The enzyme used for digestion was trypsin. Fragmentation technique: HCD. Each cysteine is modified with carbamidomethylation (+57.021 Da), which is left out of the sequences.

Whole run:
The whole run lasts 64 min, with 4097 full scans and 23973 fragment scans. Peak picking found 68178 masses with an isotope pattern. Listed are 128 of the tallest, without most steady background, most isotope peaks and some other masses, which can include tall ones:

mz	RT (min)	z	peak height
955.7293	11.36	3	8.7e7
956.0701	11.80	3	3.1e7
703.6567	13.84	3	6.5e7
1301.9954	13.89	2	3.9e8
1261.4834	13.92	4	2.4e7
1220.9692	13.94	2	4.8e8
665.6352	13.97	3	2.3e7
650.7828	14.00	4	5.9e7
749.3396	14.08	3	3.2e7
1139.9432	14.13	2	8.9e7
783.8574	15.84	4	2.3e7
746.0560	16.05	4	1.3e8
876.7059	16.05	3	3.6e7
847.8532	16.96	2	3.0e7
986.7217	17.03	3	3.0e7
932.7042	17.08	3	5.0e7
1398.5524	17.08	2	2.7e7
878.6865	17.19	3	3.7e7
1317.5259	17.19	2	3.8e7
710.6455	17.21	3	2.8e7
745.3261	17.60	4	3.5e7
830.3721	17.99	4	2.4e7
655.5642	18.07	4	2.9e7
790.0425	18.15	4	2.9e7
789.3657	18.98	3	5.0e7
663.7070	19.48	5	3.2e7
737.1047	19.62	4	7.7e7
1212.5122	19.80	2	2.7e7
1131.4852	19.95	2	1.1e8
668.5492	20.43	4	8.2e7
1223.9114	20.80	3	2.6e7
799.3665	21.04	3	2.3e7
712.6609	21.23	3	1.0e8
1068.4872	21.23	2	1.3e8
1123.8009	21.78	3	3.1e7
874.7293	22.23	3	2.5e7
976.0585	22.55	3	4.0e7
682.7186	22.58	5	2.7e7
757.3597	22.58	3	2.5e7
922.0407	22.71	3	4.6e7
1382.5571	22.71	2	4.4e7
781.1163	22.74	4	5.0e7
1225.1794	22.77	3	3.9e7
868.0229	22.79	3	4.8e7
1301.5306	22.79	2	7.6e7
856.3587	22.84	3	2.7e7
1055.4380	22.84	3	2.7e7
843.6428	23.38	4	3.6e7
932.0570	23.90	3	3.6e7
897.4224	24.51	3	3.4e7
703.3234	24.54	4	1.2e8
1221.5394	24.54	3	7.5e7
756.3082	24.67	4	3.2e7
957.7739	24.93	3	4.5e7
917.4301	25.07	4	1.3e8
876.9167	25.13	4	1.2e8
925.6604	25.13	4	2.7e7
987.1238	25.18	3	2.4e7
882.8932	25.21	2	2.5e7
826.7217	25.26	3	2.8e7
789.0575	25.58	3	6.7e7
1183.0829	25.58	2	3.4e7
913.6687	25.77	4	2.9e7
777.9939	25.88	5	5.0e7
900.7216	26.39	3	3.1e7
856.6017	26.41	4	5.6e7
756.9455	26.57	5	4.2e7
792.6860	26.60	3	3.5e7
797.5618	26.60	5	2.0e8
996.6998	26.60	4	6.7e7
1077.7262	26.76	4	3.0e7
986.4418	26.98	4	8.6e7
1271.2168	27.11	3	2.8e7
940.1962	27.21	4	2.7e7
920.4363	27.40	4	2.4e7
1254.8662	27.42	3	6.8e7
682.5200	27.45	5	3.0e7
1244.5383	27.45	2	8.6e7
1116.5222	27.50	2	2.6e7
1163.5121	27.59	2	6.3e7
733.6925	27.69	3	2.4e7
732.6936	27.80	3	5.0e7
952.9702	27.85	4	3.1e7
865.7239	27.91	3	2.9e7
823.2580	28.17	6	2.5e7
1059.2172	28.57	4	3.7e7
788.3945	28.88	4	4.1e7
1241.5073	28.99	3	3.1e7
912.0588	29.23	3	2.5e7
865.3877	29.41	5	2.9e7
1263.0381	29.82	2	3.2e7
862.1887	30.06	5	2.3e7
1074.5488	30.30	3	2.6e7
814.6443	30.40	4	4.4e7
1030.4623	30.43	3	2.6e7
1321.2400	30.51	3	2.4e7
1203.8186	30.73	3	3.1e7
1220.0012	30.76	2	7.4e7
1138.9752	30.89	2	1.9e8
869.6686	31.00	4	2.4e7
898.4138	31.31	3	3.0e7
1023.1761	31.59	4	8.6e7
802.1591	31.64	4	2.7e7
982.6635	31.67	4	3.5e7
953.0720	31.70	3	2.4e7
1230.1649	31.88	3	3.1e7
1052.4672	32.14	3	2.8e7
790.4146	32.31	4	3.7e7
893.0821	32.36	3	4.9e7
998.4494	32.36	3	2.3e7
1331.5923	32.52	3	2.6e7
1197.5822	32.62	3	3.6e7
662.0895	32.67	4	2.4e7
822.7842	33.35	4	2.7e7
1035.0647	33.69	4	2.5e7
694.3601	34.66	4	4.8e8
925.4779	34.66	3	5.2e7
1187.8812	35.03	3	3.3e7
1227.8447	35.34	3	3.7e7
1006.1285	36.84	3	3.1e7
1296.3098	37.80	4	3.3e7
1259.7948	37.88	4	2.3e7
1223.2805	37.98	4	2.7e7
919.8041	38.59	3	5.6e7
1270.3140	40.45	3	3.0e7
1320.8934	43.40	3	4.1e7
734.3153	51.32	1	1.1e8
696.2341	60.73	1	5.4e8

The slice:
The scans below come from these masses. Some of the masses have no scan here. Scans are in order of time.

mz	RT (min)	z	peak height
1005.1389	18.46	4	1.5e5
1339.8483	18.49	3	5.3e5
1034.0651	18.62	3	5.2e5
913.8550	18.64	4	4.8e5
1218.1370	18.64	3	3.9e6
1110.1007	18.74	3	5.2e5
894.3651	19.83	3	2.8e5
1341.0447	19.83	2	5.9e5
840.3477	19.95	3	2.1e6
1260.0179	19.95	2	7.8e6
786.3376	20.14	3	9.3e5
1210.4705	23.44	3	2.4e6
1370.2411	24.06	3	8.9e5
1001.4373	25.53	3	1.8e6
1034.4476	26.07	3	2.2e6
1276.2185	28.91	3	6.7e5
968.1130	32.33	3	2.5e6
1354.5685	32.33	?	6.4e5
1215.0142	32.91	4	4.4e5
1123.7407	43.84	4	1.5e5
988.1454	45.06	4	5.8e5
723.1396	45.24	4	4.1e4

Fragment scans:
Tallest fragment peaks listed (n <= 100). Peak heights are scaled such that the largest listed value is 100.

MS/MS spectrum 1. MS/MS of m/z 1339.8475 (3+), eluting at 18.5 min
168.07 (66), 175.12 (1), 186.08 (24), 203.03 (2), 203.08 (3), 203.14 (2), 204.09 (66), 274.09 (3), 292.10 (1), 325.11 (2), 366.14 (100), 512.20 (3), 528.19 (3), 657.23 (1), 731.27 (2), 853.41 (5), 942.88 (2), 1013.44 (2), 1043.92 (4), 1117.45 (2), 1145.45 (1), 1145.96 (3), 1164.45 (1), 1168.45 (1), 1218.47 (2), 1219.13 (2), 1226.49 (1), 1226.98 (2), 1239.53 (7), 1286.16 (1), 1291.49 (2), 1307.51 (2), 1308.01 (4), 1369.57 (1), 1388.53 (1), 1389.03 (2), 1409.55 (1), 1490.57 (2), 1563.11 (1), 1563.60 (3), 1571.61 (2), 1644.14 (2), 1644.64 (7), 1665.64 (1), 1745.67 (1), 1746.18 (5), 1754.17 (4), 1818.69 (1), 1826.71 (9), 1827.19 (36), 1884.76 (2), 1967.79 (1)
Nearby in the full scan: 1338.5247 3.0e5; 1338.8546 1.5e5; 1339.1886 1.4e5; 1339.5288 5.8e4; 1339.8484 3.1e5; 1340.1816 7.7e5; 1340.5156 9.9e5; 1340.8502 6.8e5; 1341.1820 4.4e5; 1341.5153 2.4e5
Fragment annotation:
m/z 175.12: y1 +R
m/z 853.41: y7
m/z 1013.44: y8 +C
m/z 1239.53: y10 +PE
m/z 168.07: HexNAc-2H2O
m/z 186.08: HexNAc-H2O
m/z 204.09: HexNAc
m/z 366.14: HexHexNAc
m/z 512.20: HexHexNAcFuc
m/z 528.19: Hex2HexNAc
m/z 1043.92: Y1++
m/z 1226.49: Y3++
m/z 1307.51: Y4++
m/z 1388.53: Y5++
m/z 1308.01: Y4++ 13C
m/z 1389.03: Y5++ 13C
Best hit: GPNCSEPECPGNCHLR, glycosylated (about 2134 Da of glycan, composition uncertain)
Est. probability: 0.90

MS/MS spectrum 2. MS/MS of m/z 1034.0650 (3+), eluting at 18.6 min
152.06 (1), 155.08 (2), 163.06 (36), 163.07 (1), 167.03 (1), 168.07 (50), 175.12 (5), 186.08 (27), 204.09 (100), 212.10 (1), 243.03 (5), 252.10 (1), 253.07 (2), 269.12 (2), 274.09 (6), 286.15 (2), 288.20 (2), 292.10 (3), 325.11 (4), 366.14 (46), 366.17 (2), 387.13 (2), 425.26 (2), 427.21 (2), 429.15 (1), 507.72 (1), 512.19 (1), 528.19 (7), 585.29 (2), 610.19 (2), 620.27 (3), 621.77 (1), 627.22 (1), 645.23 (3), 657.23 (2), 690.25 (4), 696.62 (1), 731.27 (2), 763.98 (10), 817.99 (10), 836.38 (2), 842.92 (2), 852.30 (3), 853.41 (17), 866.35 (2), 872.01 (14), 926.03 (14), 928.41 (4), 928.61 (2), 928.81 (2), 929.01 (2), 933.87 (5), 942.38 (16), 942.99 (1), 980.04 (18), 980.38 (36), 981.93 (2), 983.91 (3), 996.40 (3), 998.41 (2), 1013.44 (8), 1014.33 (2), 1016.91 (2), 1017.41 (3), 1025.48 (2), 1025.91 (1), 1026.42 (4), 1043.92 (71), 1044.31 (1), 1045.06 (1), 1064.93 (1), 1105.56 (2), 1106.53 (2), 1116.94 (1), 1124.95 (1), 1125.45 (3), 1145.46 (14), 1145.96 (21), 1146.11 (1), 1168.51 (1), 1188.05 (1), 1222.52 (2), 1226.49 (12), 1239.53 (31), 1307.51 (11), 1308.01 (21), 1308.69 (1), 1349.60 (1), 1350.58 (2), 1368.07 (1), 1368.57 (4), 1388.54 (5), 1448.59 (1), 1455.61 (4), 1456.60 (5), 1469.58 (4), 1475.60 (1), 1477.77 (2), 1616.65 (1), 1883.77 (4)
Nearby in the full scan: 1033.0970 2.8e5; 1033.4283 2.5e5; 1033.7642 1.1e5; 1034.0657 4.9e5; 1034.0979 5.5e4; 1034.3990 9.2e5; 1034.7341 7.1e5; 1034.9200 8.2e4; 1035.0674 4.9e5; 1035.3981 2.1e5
Fragment annotation:
m/z 175.12: y1 +R
m/z 288.20: y2 +L
m/z 425.26: y3 +H
m/z 585.29: y4 +C
m/z 853.41: y7 +PGN
m/z 427.21: y7++
m/z 1013.44: y8 +C
m/z 1239.53: y10 +PE
m/z 620.27: y10++
m/z 1368.57: y11 +E
m/z 1455.61: y12 +S
m/z 155.08: b2 +GP
m/z 269.12: b3 +N
m/z 429.15: b4 +C
m/z 645.23: b6 +SE
m/z 836.38: y7-NH3
m/z 996.40: y8-NH3
m/z 1125.45: y9-NH3
m/z 1222.52: y10-NH3
m/z 252.10: b3-NH3
m/z 627.22: b6-H2O
m/z 1014.33: b9-NH3
m/z 168.07: HexNAc-2H2O
m/z 186.08: HexNAc-H2O
m/z 204.09: HexNAc
m/z 366.14: HexHexNAc
m/z 528.19: Hex2HexNAc
m/z 763.98: Y2+++
m/z 817.99: Y3+++
m/z 872.01: Y4+++
m/z 926.03: Y5+++
m/z 942.38: Y0++
m/z 1043.92: Y1++
m/z 1145.46: Y2++
m/z 1226.49: Y3++
m/z 1307.51: Y4++
m/z 1388.54: Y5++
m/z 1883.77: Y0
m/z 212.10: int PN
m/z 387.13: int PEC
m/z 1145.96: Y2++ 13C
m/z 1308.01: Y4++ 13C
m/z 1456.60: y12 13C
Best hit: GPNCSEPECPGNCHLR carrying about 1216 Da of N-glycan of unsettled composition
Est. probability: 0.90

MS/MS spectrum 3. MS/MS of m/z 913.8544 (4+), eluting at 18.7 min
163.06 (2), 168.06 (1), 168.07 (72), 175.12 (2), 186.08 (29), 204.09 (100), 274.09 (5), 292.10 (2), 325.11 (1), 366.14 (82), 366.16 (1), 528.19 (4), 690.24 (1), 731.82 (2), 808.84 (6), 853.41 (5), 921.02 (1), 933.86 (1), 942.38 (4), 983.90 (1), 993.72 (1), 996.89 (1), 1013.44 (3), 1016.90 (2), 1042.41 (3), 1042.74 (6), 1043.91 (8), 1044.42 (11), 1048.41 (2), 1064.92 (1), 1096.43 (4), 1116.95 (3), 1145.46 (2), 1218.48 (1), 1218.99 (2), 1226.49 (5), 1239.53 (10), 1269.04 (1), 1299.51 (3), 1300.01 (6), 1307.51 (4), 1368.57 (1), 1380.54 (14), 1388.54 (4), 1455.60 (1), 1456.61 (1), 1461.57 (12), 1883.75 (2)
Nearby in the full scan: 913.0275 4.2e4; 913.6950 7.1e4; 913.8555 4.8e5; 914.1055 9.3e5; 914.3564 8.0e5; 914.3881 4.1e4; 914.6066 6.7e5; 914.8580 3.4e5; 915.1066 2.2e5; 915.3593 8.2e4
Fragment annotation:
m/z 175.12: y1 +R
m/z 853.41: y7
m/z 1013.44: y8 +C
m/z 1239.53: y10 +PE
m/z 1368.57: y11 +E
m/z 1455.60: y12 +S
m/z 168.07: HexNAc-2H2O
m/z 186.08: HexNAc-H2O
m/z 204.09: HexNAc
m/z 366.14: HexHexNAc
m/z 528.19: Hex2HexNAc
m/z 942.38: Y0++
m/z 1043.91: Y1++
m/z 1116.95: Y1+Fuc++
m/z 1145.46: Y2++
m/z 1218.48: Y2+Fuc++
m/z 1226.49: Y3++
m/z 1307.51: Y4++
m/z 1388.54: Y5++
m/z 1883.75: Y0
m/z 1044.42: Y1++ 13C
m/z 1218.99: Y2+Fuc++ 13C
m/z 1456.61: y12 13C
Best hit: GPNCSEPECPGNCHLR, glycosylated (about 1769 Da of glycan, composition uncertain)
Est. probability: 0.90

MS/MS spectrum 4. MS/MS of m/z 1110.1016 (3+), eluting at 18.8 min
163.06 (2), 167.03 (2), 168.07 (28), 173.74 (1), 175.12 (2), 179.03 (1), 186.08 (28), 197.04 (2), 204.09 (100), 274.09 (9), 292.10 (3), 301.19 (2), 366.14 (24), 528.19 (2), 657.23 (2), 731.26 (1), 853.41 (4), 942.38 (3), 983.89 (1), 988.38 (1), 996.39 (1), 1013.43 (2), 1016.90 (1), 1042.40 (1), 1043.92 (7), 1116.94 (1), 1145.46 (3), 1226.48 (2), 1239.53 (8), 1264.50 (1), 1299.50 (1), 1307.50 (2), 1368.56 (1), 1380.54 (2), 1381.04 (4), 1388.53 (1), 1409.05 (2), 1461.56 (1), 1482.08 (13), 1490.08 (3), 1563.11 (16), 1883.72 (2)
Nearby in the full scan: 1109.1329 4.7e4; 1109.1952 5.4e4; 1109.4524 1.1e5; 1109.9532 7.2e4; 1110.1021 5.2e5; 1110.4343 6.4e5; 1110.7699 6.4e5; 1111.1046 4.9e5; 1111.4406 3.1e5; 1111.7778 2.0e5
Fragment annotation:
m/z 175.12: y1 +R
m/z 853.41: y7
m/z 1013.43: y8 +C
m/z 1239.53: y10 +PE
m/z 1368.56: y11 +E
m/z 168.07: HexNAc-2H2O
m/z 186.08: HexNAc-H2O
m/z 204.09: HexNAc
m/z 366.14: HexHexNAc
m/z 528.19: Hex2HexNAc
m/z 942.38: Y0++
m/z 1043.92: Y1++
m/z 1116.94: Y1+Fuc++
m/z 1145.46: Y2++
m/z 1226.48: Y3++
m/z 1307.50: Y4++
m/z 1388.53: Y5++
Best hit: GPNCSEPECPGNCHLR plus an N-glycan near 1445 Da; its composition is open
Est. probability: 0.90

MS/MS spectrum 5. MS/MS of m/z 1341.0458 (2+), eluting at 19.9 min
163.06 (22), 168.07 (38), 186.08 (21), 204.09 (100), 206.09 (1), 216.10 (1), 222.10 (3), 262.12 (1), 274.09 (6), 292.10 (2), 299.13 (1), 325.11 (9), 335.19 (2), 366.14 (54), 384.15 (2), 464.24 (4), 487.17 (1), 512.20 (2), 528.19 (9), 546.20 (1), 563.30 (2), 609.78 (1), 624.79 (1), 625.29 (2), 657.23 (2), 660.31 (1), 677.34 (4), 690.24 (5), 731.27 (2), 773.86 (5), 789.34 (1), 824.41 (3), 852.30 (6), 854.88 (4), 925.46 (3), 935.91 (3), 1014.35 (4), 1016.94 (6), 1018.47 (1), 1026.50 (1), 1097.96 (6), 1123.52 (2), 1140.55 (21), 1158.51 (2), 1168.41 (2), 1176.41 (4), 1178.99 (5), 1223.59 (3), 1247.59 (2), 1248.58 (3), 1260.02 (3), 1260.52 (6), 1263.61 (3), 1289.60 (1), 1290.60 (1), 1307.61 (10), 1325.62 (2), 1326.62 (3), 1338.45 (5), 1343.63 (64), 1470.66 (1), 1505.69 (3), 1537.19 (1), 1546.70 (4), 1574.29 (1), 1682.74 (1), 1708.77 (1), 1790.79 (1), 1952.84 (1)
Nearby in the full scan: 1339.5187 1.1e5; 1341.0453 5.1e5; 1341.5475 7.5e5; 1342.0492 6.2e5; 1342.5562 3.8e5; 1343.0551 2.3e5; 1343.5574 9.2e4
Fragment annotation:
m/z 335.19: y3 +STK
m/z 464.24: y4 +E
m/z 563.30: y5 +V
m/z 677.34: y6 +N
m/z 824.41: y7 +F
m/z 925.46: y8 +T
m/z 1026.50: y9 +T
m/z 216.10: b2 +NT
m/z 299.13: b3-H2O
m/z 789.34: b7-NH3
m/z 168.07: HexNAc-2H2O
m/z 186.08: HexNAc-H2O
m/z 204.09: HexNAc
m/z 366.14: HexHexNAc
m/z 528.19: Hex2HexNAc
m/z 773.86: Y2++
m/z 854.88: Y3++
m/z 935.91: Y4++
m/z 1016.94: Y5++
m/z 1140.55: Y0
m/z 1343.63: Y1
m/z 1546.70: Y2
m/z 1708.77: Y3
m/z 262.12: int FN
Best hit: NTTFNVESTK with an N-glycan of about 1541 Da, composition not settled
Est. probability: 0.90

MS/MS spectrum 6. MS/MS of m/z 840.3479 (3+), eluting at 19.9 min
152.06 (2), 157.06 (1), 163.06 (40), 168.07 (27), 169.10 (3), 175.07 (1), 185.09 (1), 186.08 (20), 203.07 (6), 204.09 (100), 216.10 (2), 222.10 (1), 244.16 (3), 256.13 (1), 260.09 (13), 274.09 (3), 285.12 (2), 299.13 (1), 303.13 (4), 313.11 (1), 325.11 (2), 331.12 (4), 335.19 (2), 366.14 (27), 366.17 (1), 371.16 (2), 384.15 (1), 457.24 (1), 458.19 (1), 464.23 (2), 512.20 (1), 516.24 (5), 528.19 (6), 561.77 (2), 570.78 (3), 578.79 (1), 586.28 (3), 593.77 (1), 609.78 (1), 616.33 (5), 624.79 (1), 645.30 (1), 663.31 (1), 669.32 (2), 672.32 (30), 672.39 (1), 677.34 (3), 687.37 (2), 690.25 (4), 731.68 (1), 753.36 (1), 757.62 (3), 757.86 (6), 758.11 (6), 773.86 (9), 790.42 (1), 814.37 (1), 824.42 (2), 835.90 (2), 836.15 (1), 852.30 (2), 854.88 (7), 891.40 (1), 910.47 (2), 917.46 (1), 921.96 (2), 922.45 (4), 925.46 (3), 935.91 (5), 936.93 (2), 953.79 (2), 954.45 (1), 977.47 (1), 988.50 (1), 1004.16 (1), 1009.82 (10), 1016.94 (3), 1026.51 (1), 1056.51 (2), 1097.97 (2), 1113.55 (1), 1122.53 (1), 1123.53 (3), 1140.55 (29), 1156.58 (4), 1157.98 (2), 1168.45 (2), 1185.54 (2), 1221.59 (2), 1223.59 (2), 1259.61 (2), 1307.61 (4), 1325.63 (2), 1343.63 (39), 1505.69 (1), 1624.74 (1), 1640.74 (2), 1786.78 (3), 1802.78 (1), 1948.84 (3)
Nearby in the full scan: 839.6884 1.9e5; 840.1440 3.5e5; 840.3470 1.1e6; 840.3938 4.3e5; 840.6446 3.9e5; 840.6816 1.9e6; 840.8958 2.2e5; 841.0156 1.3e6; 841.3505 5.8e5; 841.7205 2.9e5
Fragment annotation:
m/z 335.19: y3 +STK
m/z 464.23: y4 +E
m/z 677.34: y6 +NV
m/z 824.42: y7 +F
m/z 925.46: y8 +T
m/z 1026.51: y9 +T
m/z 216.10: b2 +NT
m/z 299.13: b3-H2O
m/z 168.07: HexNAc-2H2O
m/z 186.08: HexNAc-H2O
m/z 204.09: HexNAc
m/z 366.14: HexHexNAc
m/z 516.24: Y2+++
m/z 528.19: Hex2HexNAc
m/z 570.78: Y0++
m/z 672.32: Y1++
m/z 773.86: Y2++
m/z 854.88: Y3++
m/z 935.91: Y4++
m/z 1016.94: Y5++
m/z 1140.55: Y0
m/z 1343.63: Y1
Best hit: NTTFNVESTK carrying about 1378 Da of N-glycan of unsettled composition
Est. probability: 0.90

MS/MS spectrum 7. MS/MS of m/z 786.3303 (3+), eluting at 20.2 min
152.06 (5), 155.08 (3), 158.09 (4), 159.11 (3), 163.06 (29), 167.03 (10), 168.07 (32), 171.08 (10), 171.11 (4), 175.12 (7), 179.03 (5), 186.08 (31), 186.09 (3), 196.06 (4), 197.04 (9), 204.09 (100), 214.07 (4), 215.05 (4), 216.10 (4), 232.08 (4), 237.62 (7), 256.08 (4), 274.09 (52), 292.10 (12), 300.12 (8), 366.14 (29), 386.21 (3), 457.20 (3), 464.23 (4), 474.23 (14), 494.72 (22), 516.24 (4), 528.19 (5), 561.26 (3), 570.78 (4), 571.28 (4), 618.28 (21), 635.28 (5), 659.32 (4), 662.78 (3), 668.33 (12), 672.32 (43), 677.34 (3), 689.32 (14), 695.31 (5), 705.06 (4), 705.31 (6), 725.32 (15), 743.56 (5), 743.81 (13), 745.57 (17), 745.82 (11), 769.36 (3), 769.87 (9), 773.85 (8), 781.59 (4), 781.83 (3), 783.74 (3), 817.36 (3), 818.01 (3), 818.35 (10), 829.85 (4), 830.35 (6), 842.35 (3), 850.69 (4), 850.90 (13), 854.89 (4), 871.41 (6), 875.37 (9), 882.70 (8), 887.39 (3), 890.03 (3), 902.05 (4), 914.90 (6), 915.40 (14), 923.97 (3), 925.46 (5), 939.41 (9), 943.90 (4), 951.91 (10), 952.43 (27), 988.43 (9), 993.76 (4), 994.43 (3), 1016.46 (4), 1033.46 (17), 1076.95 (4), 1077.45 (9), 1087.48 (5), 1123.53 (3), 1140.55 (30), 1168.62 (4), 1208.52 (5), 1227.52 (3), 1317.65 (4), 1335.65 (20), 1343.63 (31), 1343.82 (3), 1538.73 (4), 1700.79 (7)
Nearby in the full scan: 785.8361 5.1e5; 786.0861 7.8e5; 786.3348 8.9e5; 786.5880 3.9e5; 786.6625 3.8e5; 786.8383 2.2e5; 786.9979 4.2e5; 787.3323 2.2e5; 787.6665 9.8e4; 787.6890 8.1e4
Fragment annotation:
m/z 464.23: y4
m/z 677.34: y6 +NV
m/z 925.46: y8 +TF
m/z 216.10: b2 +NT
m/z 300.12: b3-NH3
m/z 168.07: HexNAc-2H2O
m/z 186.08: HexNAc-H2O
m/z 204.09: HexNAc
m/z 366.14: HexHexNAc
m/z 516.24: Y2+++
m/z 528.19: Hex2HexNAc
m/z 570.78: Y0++
m/z 672.32: Y1++
m/z 773.85: Y2++
m/z 854.89: Y3++
m/z 1140.55: Y0
m/z 1343.63: Y1
m/z 571.28: Y0++ 13C
Best hit: NTTFNVESTK with an N-glycan of about 1216 Da, composition not settled
Est. probability: 0.90

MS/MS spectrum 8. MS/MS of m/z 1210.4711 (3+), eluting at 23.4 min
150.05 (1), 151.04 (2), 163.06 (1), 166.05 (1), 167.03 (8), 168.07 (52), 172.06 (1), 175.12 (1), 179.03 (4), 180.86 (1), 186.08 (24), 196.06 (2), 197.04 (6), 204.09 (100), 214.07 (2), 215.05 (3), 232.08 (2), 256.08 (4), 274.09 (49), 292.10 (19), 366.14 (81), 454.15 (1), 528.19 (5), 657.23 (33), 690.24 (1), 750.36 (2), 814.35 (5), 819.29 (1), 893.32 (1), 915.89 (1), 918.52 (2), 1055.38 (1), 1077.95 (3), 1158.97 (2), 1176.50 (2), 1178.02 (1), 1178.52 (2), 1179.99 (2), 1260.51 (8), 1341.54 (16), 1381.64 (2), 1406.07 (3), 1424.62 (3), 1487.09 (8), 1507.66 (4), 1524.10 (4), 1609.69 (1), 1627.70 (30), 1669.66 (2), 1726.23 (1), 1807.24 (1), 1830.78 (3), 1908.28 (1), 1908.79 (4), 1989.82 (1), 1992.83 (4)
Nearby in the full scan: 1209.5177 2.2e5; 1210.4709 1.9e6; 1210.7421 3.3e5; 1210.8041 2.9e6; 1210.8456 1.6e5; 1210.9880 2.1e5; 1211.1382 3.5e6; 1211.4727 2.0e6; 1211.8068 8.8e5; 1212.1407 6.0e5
Fragment annotation: no assignments
Best hit: unidentified

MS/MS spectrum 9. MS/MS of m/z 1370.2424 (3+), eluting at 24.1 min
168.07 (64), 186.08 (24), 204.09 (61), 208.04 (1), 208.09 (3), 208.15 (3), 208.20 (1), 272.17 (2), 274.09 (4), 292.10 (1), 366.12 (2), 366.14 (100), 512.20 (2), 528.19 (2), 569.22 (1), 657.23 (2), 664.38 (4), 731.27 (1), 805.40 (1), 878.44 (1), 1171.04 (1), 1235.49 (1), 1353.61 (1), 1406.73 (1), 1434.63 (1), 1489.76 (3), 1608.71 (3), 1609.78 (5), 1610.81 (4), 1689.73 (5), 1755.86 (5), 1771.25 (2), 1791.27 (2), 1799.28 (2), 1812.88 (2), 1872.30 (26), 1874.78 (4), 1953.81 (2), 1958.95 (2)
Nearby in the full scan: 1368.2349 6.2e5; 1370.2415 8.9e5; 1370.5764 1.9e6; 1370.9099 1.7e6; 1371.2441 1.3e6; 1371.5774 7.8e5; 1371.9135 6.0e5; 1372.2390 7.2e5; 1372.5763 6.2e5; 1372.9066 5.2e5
Fragment annotation: no assignments
Best hit: unknown

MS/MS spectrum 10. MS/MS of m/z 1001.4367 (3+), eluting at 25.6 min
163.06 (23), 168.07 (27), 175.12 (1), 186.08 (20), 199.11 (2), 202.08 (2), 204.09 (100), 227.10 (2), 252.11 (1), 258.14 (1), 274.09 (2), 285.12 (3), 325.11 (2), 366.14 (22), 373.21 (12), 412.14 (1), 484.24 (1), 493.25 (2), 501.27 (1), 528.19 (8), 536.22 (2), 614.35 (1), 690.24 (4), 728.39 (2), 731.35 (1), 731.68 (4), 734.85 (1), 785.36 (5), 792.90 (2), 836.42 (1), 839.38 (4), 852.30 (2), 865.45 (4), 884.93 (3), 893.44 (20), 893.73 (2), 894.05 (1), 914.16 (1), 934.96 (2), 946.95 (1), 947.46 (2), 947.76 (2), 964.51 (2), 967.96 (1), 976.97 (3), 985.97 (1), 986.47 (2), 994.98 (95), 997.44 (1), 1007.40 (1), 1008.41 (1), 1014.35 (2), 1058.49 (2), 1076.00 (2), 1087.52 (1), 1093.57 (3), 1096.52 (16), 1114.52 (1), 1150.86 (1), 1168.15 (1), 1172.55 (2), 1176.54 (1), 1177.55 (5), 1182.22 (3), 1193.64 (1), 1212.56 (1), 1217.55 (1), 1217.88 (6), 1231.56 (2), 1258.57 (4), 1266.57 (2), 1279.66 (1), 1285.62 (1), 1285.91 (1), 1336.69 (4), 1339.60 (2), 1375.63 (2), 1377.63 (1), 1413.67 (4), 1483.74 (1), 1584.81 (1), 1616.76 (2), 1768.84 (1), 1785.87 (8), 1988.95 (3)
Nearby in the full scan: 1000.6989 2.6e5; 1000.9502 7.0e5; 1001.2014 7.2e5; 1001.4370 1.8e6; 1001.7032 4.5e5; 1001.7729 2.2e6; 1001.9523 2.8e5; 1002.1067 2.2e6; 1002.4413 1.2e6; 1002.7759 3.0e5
Fragment annotation:
m/z 373.21: y3 +PEK
m/z 501.27: y4 +Q
m/z 614.35: y5 +L
m/z 728.39: y6 +N
m/z 865.45: y7 +H
m/z 964.51: y8 +V
m/z 1093.57: y9 +E
m/z 1279.66: y11 +SV
m/z 1336.69: y12 +G
m/z 1483.74: y13 +F
m/z 1584.81: y14 +T
m/z 792.90: y14++
m/z 836.42: y15++ +S
m/z 202.08: b2 +NS
m/z 1058.49: b10
m/z 1172.55: b11 +N
m/z 1285.62: b12 +L
m/z 1413.67: b13 +Q
m/z 258.14: y2-H2O
m/z 484.24: y4-NH3
m/z 285.12: b3-H2O
m/z 168.07: HexNAc-2H2O
m/z 186.08: HexNAc-H2O
m/z 204.09: HexNAc
m/z 366.14: HexHexNAc
m/z 528.19: Hex2HexNAc
m/z 731.35: Y2+++
m/z 785.36: Y3+++
m/z 839.38: Y4+++
m/z 893.44: Y0++
m/z 994.98: Y1++
m/z 1096.52: Y2++
m/z 1177.55: Y3++
m/z 1258.57: Y4++
m/z 1339.60: Y5++
m/z 1785.87: Y0
m/z 1988.95: Y1
m/z 199.11: int PE-CO
m/z 227.10: int PE
m/z 252.11: int HN
m/z 493.25: int HNLQ
Best hit: N(+1216.42)STFGSVEVHNLQPEK
Est. probability: 0.90

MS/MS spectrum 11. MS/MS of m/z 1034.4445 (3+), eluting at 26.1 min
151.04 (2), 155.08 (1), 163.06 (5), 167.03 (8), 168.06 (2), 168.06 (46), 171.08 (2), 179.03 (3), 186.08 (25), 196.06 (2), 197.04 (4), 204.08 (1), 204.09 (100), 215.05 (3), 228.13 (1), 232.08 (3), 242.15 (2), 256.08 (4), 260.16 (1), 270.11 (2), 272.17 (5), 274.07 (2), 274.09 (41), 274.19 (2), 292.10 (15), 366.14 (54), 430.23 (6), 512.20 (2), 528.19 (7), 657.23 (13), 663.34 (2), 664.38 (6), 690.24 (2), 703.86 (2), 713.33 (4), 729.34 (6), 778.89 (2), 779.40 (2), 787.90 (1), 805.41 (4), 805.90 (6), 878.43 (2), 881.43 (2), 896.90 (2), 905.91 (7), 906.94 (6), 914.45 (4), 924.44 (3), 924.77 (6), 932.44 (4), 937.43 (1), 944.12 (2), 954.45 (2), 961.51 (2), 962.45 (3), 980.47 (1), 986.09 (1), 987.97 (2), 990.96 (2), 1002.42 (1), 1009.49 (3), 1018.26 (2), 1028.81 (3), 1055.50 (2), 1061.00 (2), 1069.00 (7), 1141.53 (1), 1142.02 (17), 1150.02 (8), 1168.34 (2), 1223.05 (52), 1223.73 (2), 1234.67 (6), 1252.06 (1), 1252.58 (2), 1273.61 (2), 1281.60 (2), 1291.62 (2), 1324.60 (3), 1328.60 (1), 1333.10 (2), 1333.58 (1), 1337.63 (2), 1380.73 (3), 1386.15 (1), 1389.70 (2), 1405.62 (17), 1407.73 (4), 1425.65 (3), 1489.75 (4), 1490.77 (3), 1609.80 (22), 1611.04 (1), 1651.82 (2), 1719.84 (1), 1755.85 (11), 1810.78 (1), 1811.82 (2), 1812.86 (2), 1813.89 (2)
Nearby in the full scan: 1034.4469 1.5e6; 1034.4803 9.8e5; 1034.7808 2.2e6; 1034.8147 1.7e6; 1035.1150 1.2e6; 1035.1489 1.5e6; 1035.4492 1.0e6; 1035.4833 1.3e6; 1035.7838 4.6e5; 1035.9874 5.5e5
Fragment annotation:
m/z 272.17: y2 +PR
m/z 664.38: y5 +TYK
m/z 779.40: y6 +D
m/z 1009.49: y8 +TE
m/z 168.06: HexNAc-2H2O
m/z 186.08: HexNAc-H2O
m/z 204.09: HexNAc
m/z 274.09: NeuAc-H2O
m/z 292.10: NeuAc
m/z 366.14: HexHexNAc
m/z 512.20: HexHexNAcFuc
m/z 528.19: Hex2HexNAc
m/z 657.23: HexHexNAcNeuAc
m/z 703.86: Y0++
m/z 805.41: Y1++
m/z 878.43: Y1+Fuc++
m/z 906.94: Y2++
m/z 987.97: Y3++
m/z 1069.00: Y4++
m/z 1150.02: Y5++
m/z 1609.80: Y1
m/z 1755.85: Y1+Fuc
m/z 1812.86: Y2
m/z 228.13: int LN
m/z 805.90: Y1++ 13C
Best hit: GLN(+1694.60)LTEDTYKPR
Est. probability: 0.90

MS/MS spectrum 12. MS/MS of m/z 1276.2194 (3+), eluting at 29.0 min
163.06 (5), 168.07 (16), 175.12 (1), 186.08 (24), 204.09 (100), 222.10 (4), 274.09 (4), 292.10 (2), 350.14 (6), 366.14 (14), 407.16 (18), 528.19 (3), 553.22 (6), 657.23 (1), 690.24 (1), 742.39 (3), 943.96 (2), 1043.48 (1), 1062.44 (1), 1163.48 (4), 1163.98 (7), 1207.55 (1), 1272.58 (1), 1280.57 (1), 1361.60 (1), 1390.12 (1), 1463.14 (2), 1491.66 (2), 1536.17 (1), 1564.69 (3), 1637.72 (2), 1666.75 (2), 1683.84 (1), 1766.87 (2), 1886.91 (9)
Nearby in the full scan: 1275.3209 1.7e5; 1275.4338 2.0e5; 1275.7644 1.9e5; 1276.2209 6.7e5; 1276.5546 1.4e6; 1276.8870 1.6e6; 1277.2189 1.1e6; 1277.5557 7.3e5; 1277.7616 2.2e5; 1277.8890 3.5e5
Fragment annotation:
m/z 175.12: y1 +R
m/z 742.39: y5
m/z 1043.48: y8 +GED
m/z 1272.58: y10 +TQ
m/z 168.07: HexNAc-2H2O
m/z 186.08: HexNAc-H2O
m/z 204.09: HexNAc
m/z 366.14: HexHexNAc
m/z 528.19: Hex2HexNAc
m/z 943.96: Y1++
m/z 1207.55: Y4++
m/z 1683.84: Y0
m/z 1886.91: Y1
Best hit: LANLTQGEDQYYLR carrying about 2143 Da of N-glycan of unsettled composition
Est. probability: 0.90

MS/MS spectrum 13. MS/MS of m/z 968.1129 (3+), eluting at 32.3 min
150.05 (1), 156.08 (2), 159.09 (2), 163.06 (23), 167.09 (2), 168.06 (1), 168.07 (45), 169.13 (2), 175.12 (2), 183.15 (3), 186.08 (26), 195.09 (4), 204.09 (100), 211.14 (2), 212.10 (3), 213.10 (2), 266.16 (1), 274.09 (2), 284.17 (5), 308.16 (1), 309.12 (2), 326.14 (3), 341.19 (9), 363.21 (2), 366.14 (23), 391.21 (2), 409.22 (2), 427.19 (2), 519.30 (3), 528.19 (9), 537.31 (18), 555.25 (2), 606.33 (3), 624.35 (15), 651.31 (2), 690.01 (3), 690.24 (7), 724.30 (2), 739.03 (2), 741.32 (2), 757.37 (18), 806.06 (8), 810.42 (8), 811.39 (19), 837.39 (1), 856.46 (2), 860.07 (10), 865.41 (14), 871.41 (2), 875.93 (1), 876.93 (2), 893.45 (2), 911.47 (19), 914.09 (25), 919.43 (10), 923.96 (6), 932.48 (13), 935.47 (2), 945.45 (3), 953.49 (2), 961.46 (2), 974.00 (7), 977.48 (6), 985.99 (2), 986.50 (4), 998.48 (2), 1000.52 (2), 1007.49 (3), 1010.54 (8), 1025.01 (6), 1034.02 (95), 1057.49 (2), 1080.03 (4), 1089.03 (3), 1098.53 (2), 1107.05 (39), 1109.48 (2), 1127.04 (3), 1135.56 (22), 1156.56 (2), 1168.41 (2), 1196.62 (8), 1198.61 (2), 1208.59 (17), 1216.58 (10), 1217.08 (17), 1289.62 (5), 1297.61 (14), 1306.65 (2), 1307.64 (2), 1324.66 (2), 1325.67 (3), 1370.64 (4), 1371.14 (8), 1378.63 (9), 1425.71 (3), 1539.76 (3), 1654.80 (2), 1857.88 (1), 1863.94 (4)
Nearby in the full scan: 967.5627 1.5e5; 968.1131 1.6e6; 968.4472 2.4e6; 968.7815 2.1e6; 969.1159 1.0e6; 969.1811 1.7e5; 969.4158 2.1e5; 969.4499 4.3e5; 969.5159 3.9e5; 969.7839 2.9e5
Fragment annotation:
m/z 284.17: y2 +HK
m/z 341.19: y3 +G
m/z 537.31: y5 +PV
m/z 624.35: y6 +S
m/z 810.42: y7 +W
m/z 911.47: y8 +T
m/z 1010.54: y9 +V
m/z 1196.62: y10 +W
m/z 1539.76: y13 +NTQ
m/z 875.93: y15++ +PN
m/z 211.14: b2 +IP
m/z 953.49: b8
m/z 266.16: y2-H2O
m/z 606.33: y6-H2O
m/z 1307.64: y11-NH3
m/z 308.16: b3-NH3
m/z 651.31: b6-NH3
m/z 935.47: b8-H2O
m/z 183.15: a2
m/z 168.07: HexNAc-2H2O
m/z 186.08: HexNAc-H2O
m/z 204.09: HexNAc
m/z 366.14: HexHexNAc
m/z 528.19: Hex2HexNAc
m/z 757.37: Y2+++
m/z 806.06: Y2+Fuc+++
m/z 811.39: Y3+++
m/z 865.41: Y4+++
m/z 919.43: Y5+++
m/z 932.48: Y0++
m/z 1034.02: Y1++
m/z 1107.05: Y1+Fuc++
m/z 1135.56: Y2++
m/z 1208.59: Y2+Fuc++
m/z 1216.58: Y3++
m/z 1297.61: Y4++
m/z 1378.63: Y5++
m/z 1863.94: Y0
m/z 167.09: int GH-CO
m/z 195.09: int GH
m/z 212.10: int PN
m/z 326.14: int PNN
m/z 391.21: int PVGH
m/z 427.19: int PNNT
m/z 555.25: int PNNTQ
m/z 159.09: W immonium
m/z 1217.08: Y3++ 13C
Best hit: IPN(+1038.38)NTQWVTWSPVGHK
Est. probability: 0.90

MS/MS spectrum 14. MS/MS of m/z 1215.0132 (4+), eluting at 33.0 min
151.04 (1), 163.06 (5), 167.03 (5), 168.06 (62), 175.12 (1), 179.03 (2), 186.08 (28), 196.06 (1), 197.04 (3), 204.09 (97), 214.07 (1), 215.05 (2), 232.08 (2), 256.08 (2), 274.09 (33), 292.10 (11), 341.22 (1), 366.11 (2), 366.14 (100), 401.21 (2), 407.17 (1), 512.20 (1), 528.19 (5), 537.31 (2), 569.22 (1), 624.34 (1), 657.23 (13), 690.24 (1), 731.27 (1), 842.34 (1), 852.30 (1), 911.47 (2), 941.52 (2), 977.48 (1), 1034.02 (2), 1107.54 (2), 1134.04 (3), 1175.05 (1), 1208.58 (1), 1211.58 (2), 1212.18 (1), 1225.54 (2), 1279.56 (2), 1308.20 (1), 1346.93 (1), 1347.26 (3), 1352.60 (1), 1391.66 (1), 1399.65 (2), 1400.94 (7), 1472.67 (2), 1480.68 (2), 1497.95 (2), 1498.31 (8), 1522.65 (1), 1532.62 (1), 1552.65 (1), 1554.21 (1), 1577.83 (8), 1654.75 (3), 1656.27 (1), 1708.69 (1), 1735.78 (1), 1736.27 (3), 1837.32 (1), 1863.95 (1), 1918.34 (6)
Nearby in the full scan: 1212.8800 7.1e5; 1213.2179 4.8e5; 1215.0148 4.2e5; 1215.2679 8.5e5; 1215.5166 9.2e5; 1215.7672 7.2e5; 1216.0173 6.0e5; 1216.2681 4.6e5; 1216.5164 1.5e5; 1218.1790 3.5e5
Fragment annotation:
m/z 537.31: y5
m/z 624.34: y6 +S
m/z 911.47: y8 +TW
m/z 168.06: HexNAc-2H2O
m/z 186.08: HexNAc-H2O
m/z 204.09: HexNAc
m/z 274.09: NeuAc-H2O
m/z 292.10: NeuAc
m/z 366.14: HexHexNAc
m/z 512.20: HexHexNAcFuc
m/z 528.19: Hex2HexNAc
m/z 657.23: HexHexNAcNeuAc
m/z 1034.02: Y1++
m/z 1208.58: Y2+Fuc++
m/z 1863.95: Y0
Best hit: IPN(+2993.08)NTQWVTWSPVGHK
Est. probability: 0.90

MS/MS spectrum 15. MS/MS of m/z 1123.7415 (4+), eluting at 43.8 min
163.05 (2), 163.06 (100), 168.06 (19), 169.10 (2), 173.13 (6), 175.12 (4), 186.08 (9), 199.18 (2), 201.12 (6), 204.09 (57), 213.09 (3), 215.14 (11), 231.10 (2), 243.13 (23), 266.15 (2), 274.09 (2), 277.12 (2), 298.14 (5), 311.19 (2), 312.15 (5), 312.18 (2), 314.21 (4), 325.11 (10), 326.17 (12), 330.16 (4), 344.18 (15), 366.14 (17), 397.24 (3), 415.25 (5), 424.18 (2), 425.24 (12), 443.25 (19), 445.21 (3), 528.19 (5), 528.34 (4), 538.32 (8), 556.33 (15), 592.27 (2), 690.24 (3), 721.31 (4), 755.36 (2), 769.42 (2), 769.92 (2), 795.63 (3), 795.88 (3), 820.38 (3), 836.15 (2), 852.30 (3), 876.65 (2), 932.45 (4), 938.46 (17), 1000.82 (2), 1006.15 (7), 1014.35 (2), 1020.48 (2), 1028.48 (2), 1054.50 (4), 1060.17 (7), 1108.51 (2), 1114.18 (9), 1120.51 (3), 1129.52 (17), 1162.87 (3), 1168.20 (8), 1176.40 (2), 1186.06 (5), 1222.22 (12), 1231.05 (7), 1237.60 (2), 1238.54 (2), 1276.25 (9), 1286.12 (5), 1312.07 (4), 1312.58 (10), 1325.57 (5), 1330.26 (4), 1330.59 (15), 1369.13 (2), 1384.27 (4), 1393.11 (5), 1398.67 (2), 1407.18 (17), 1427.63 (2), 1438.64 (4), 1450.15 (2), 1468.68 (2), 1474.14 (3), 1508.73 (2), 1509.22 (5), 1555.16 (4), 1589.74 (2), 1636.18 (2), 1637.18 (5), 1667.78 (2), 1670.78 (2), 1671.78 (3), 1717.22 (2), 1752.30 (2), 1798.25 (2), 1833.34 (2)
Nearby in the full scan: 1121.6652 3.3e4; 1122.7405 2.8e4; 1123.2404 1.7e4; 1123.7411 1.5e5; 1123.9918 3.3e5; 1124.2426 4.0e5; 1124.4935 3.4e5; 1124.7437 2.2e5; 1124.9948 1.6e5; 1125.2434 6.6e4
Fragment annotation:
m/z 175.12: y1 +R
m/z 312.18: y2 +H
m/z 243.13: b2 +IE
m/z 344.18: b3 +T
m/z 443.25: b4 +V
m/z 556.33: b5 +L
m/z 326.17: b3-H2O
m/z 425.24: b4-H2O
m/z 538.32: b5-H2O
m/z 215.14: a2
m/z 415.25: a4
m/z 528.34: a5
m/z 168.06: HexNAc-2H2O
m/z 186.08: HexNAc-H2O
m/z 204.09: HexNAc
m/z 274.09: NeuAc-H2O
m/z 366.14: HexHexNAc
m/z 528.19: Hex2HexNAc
m/z 938.46: Y1+++
m/z 1006.15: Y2+++
m/z 1060.17: Y3+++
m/z 1114.18: Y4+++
m/z 1168.20: Y5+++
m/z 1407.18: Y1++
m/z 1508.73: Y2++
m/z 1589.74: Y3++
m/z 1670.78: Y4++
m/z 169.10: int PA
m/z 173.13: int TV-CO
m/z 201.12: int TV
m/z 213.09: int ET-H2O
m/z 231.10: int ET
m/z 277.12: int EF
m/z 298.14: int PAE
m/z 312.15: int ETV-H2O
m/z 314.21: int TVL
m/z 330.16: int ETV
m/z 424.18: int EFF
m/z 445.21: int PAEF
m/z 592.27: int PAEFF
m/z 721.31: int PAEFFE
Best hit: IETVLPAEFFEVLSSSQNGSYHR with an N-glycan of about 1882 Da, composition not settled
Est. probability: 0.90

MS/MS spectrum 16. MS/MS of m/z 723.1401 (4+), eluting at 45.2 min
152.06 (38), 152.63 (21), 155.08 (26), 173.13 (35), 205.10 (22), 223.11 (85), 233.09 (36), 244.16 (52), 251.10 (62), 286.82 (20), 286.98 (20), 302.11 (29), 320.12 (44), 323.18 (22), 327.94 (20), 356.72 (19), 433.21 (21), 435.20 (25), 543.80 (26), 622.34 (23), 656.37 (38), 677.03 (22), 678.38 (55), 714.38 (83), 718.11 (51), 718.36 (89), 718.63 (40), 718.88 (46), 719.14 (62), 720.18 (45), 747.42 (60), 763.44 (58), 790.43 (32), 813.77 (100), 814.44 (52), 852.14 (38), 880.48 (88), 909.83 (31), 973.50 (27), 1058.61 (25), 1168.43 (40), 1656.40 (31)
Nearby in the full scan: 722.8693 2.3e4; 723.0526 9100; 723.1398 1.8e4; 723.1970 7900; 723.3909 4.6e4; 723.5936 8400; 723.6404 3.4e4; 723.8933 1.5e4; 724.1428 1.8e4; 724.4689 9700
Fragment annotation:
m/z 244.16: y2 +PK
m/z 714.38: y7
m/z 973.50: y9 +MK
m/z 543.80: y10++ +L
m/z 678.38: y13++ +IGV
m/z 763.44: y15++ +AV
m/z 813.77: y25+++
m/z 880.48: y27+++ +SL
m/z 251.10: b2 +YS
m/z 718.36: b15++
m/z 233.09: b2-H2O
m/z 320.12: b3-H2O
m/z 433.21: b4-H2O
m/z 223.11: a2
m/z 718.63: parent-H2O++++
m/z 718.88: parent-NH3++++
Best hit: YSSLAEAASKADGLAVIGVLMKVGEANPK
Est. probability: 0.90

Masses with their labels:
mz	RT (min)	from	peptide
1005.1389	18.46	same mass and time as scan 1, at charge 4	GPNCSEPECPGNCHLR carrying about 2134 Da of N-glycan of unsettled composition
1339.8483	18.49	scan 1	GPNCSEPECPGNCHLR with an N-glycan of about 2134 Da, composition not settled
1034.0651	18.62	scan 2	GPNCSEPECPGNCHLR with an N-glycan of about 1216 Da, composition not settled
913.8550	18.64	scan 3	GPNCSEPECPGNCHLR carrying about 1769 Da of N-glycan of unsettled composition
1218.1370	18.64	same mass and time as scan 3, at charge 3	GPNCSEPECPGNCHLR, glycosylated (about 1769 Da of glycan, composition uncertain)
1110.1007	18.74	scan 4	GPNCSEPECPGNCHLR with an N-glycan of about 1445 Da, composition not settled
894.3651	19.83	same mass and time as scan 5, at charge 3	NTTFNVESTK carrying about 1541 Da of N-glycan of unsettled composition
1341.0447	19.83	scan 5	NTTFNVESTK with an N-glycan of about 1541 Da, composition not settled
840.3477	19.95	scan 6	NTTFNVESTK with an N-glycan of about 1378 Da, composition not settled
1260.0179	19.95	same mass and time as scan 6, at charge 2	NTTFNVESTK plus an N-glycan near 1378 Da; its composition is open
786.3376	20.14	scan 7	NTTFNVESTK, glycosylated (about 1216 Da of glycan, composition uncertain)
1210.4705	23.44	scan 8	unknown
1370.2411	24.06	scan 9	unknown
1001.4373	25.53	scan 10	N(+1216.42)STFGSVEVHNLQPEK
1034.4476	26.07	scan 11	GLN(+1694.60)LTEDTYKPR
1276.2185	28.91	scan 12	LANLTQGEDQYYLR, glycosylated (about 2143 Da of glycan, composition uncertain)
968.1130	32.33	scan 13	IPN(+1038.38)NTQWVTWSPVGHK
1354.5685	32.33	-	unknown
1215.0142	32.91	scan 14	IPN(+2993.08)NTQWVTWSPVGHK
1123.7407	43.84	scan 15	IETVLPAEFFEVLSSSQNGSYHR, glycosylated (about 1882 Da of glycan, composition uncertain)
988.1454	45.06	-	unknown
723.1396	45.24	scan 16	YSSLAEAASKADGLAVIGVLMKVGEANPK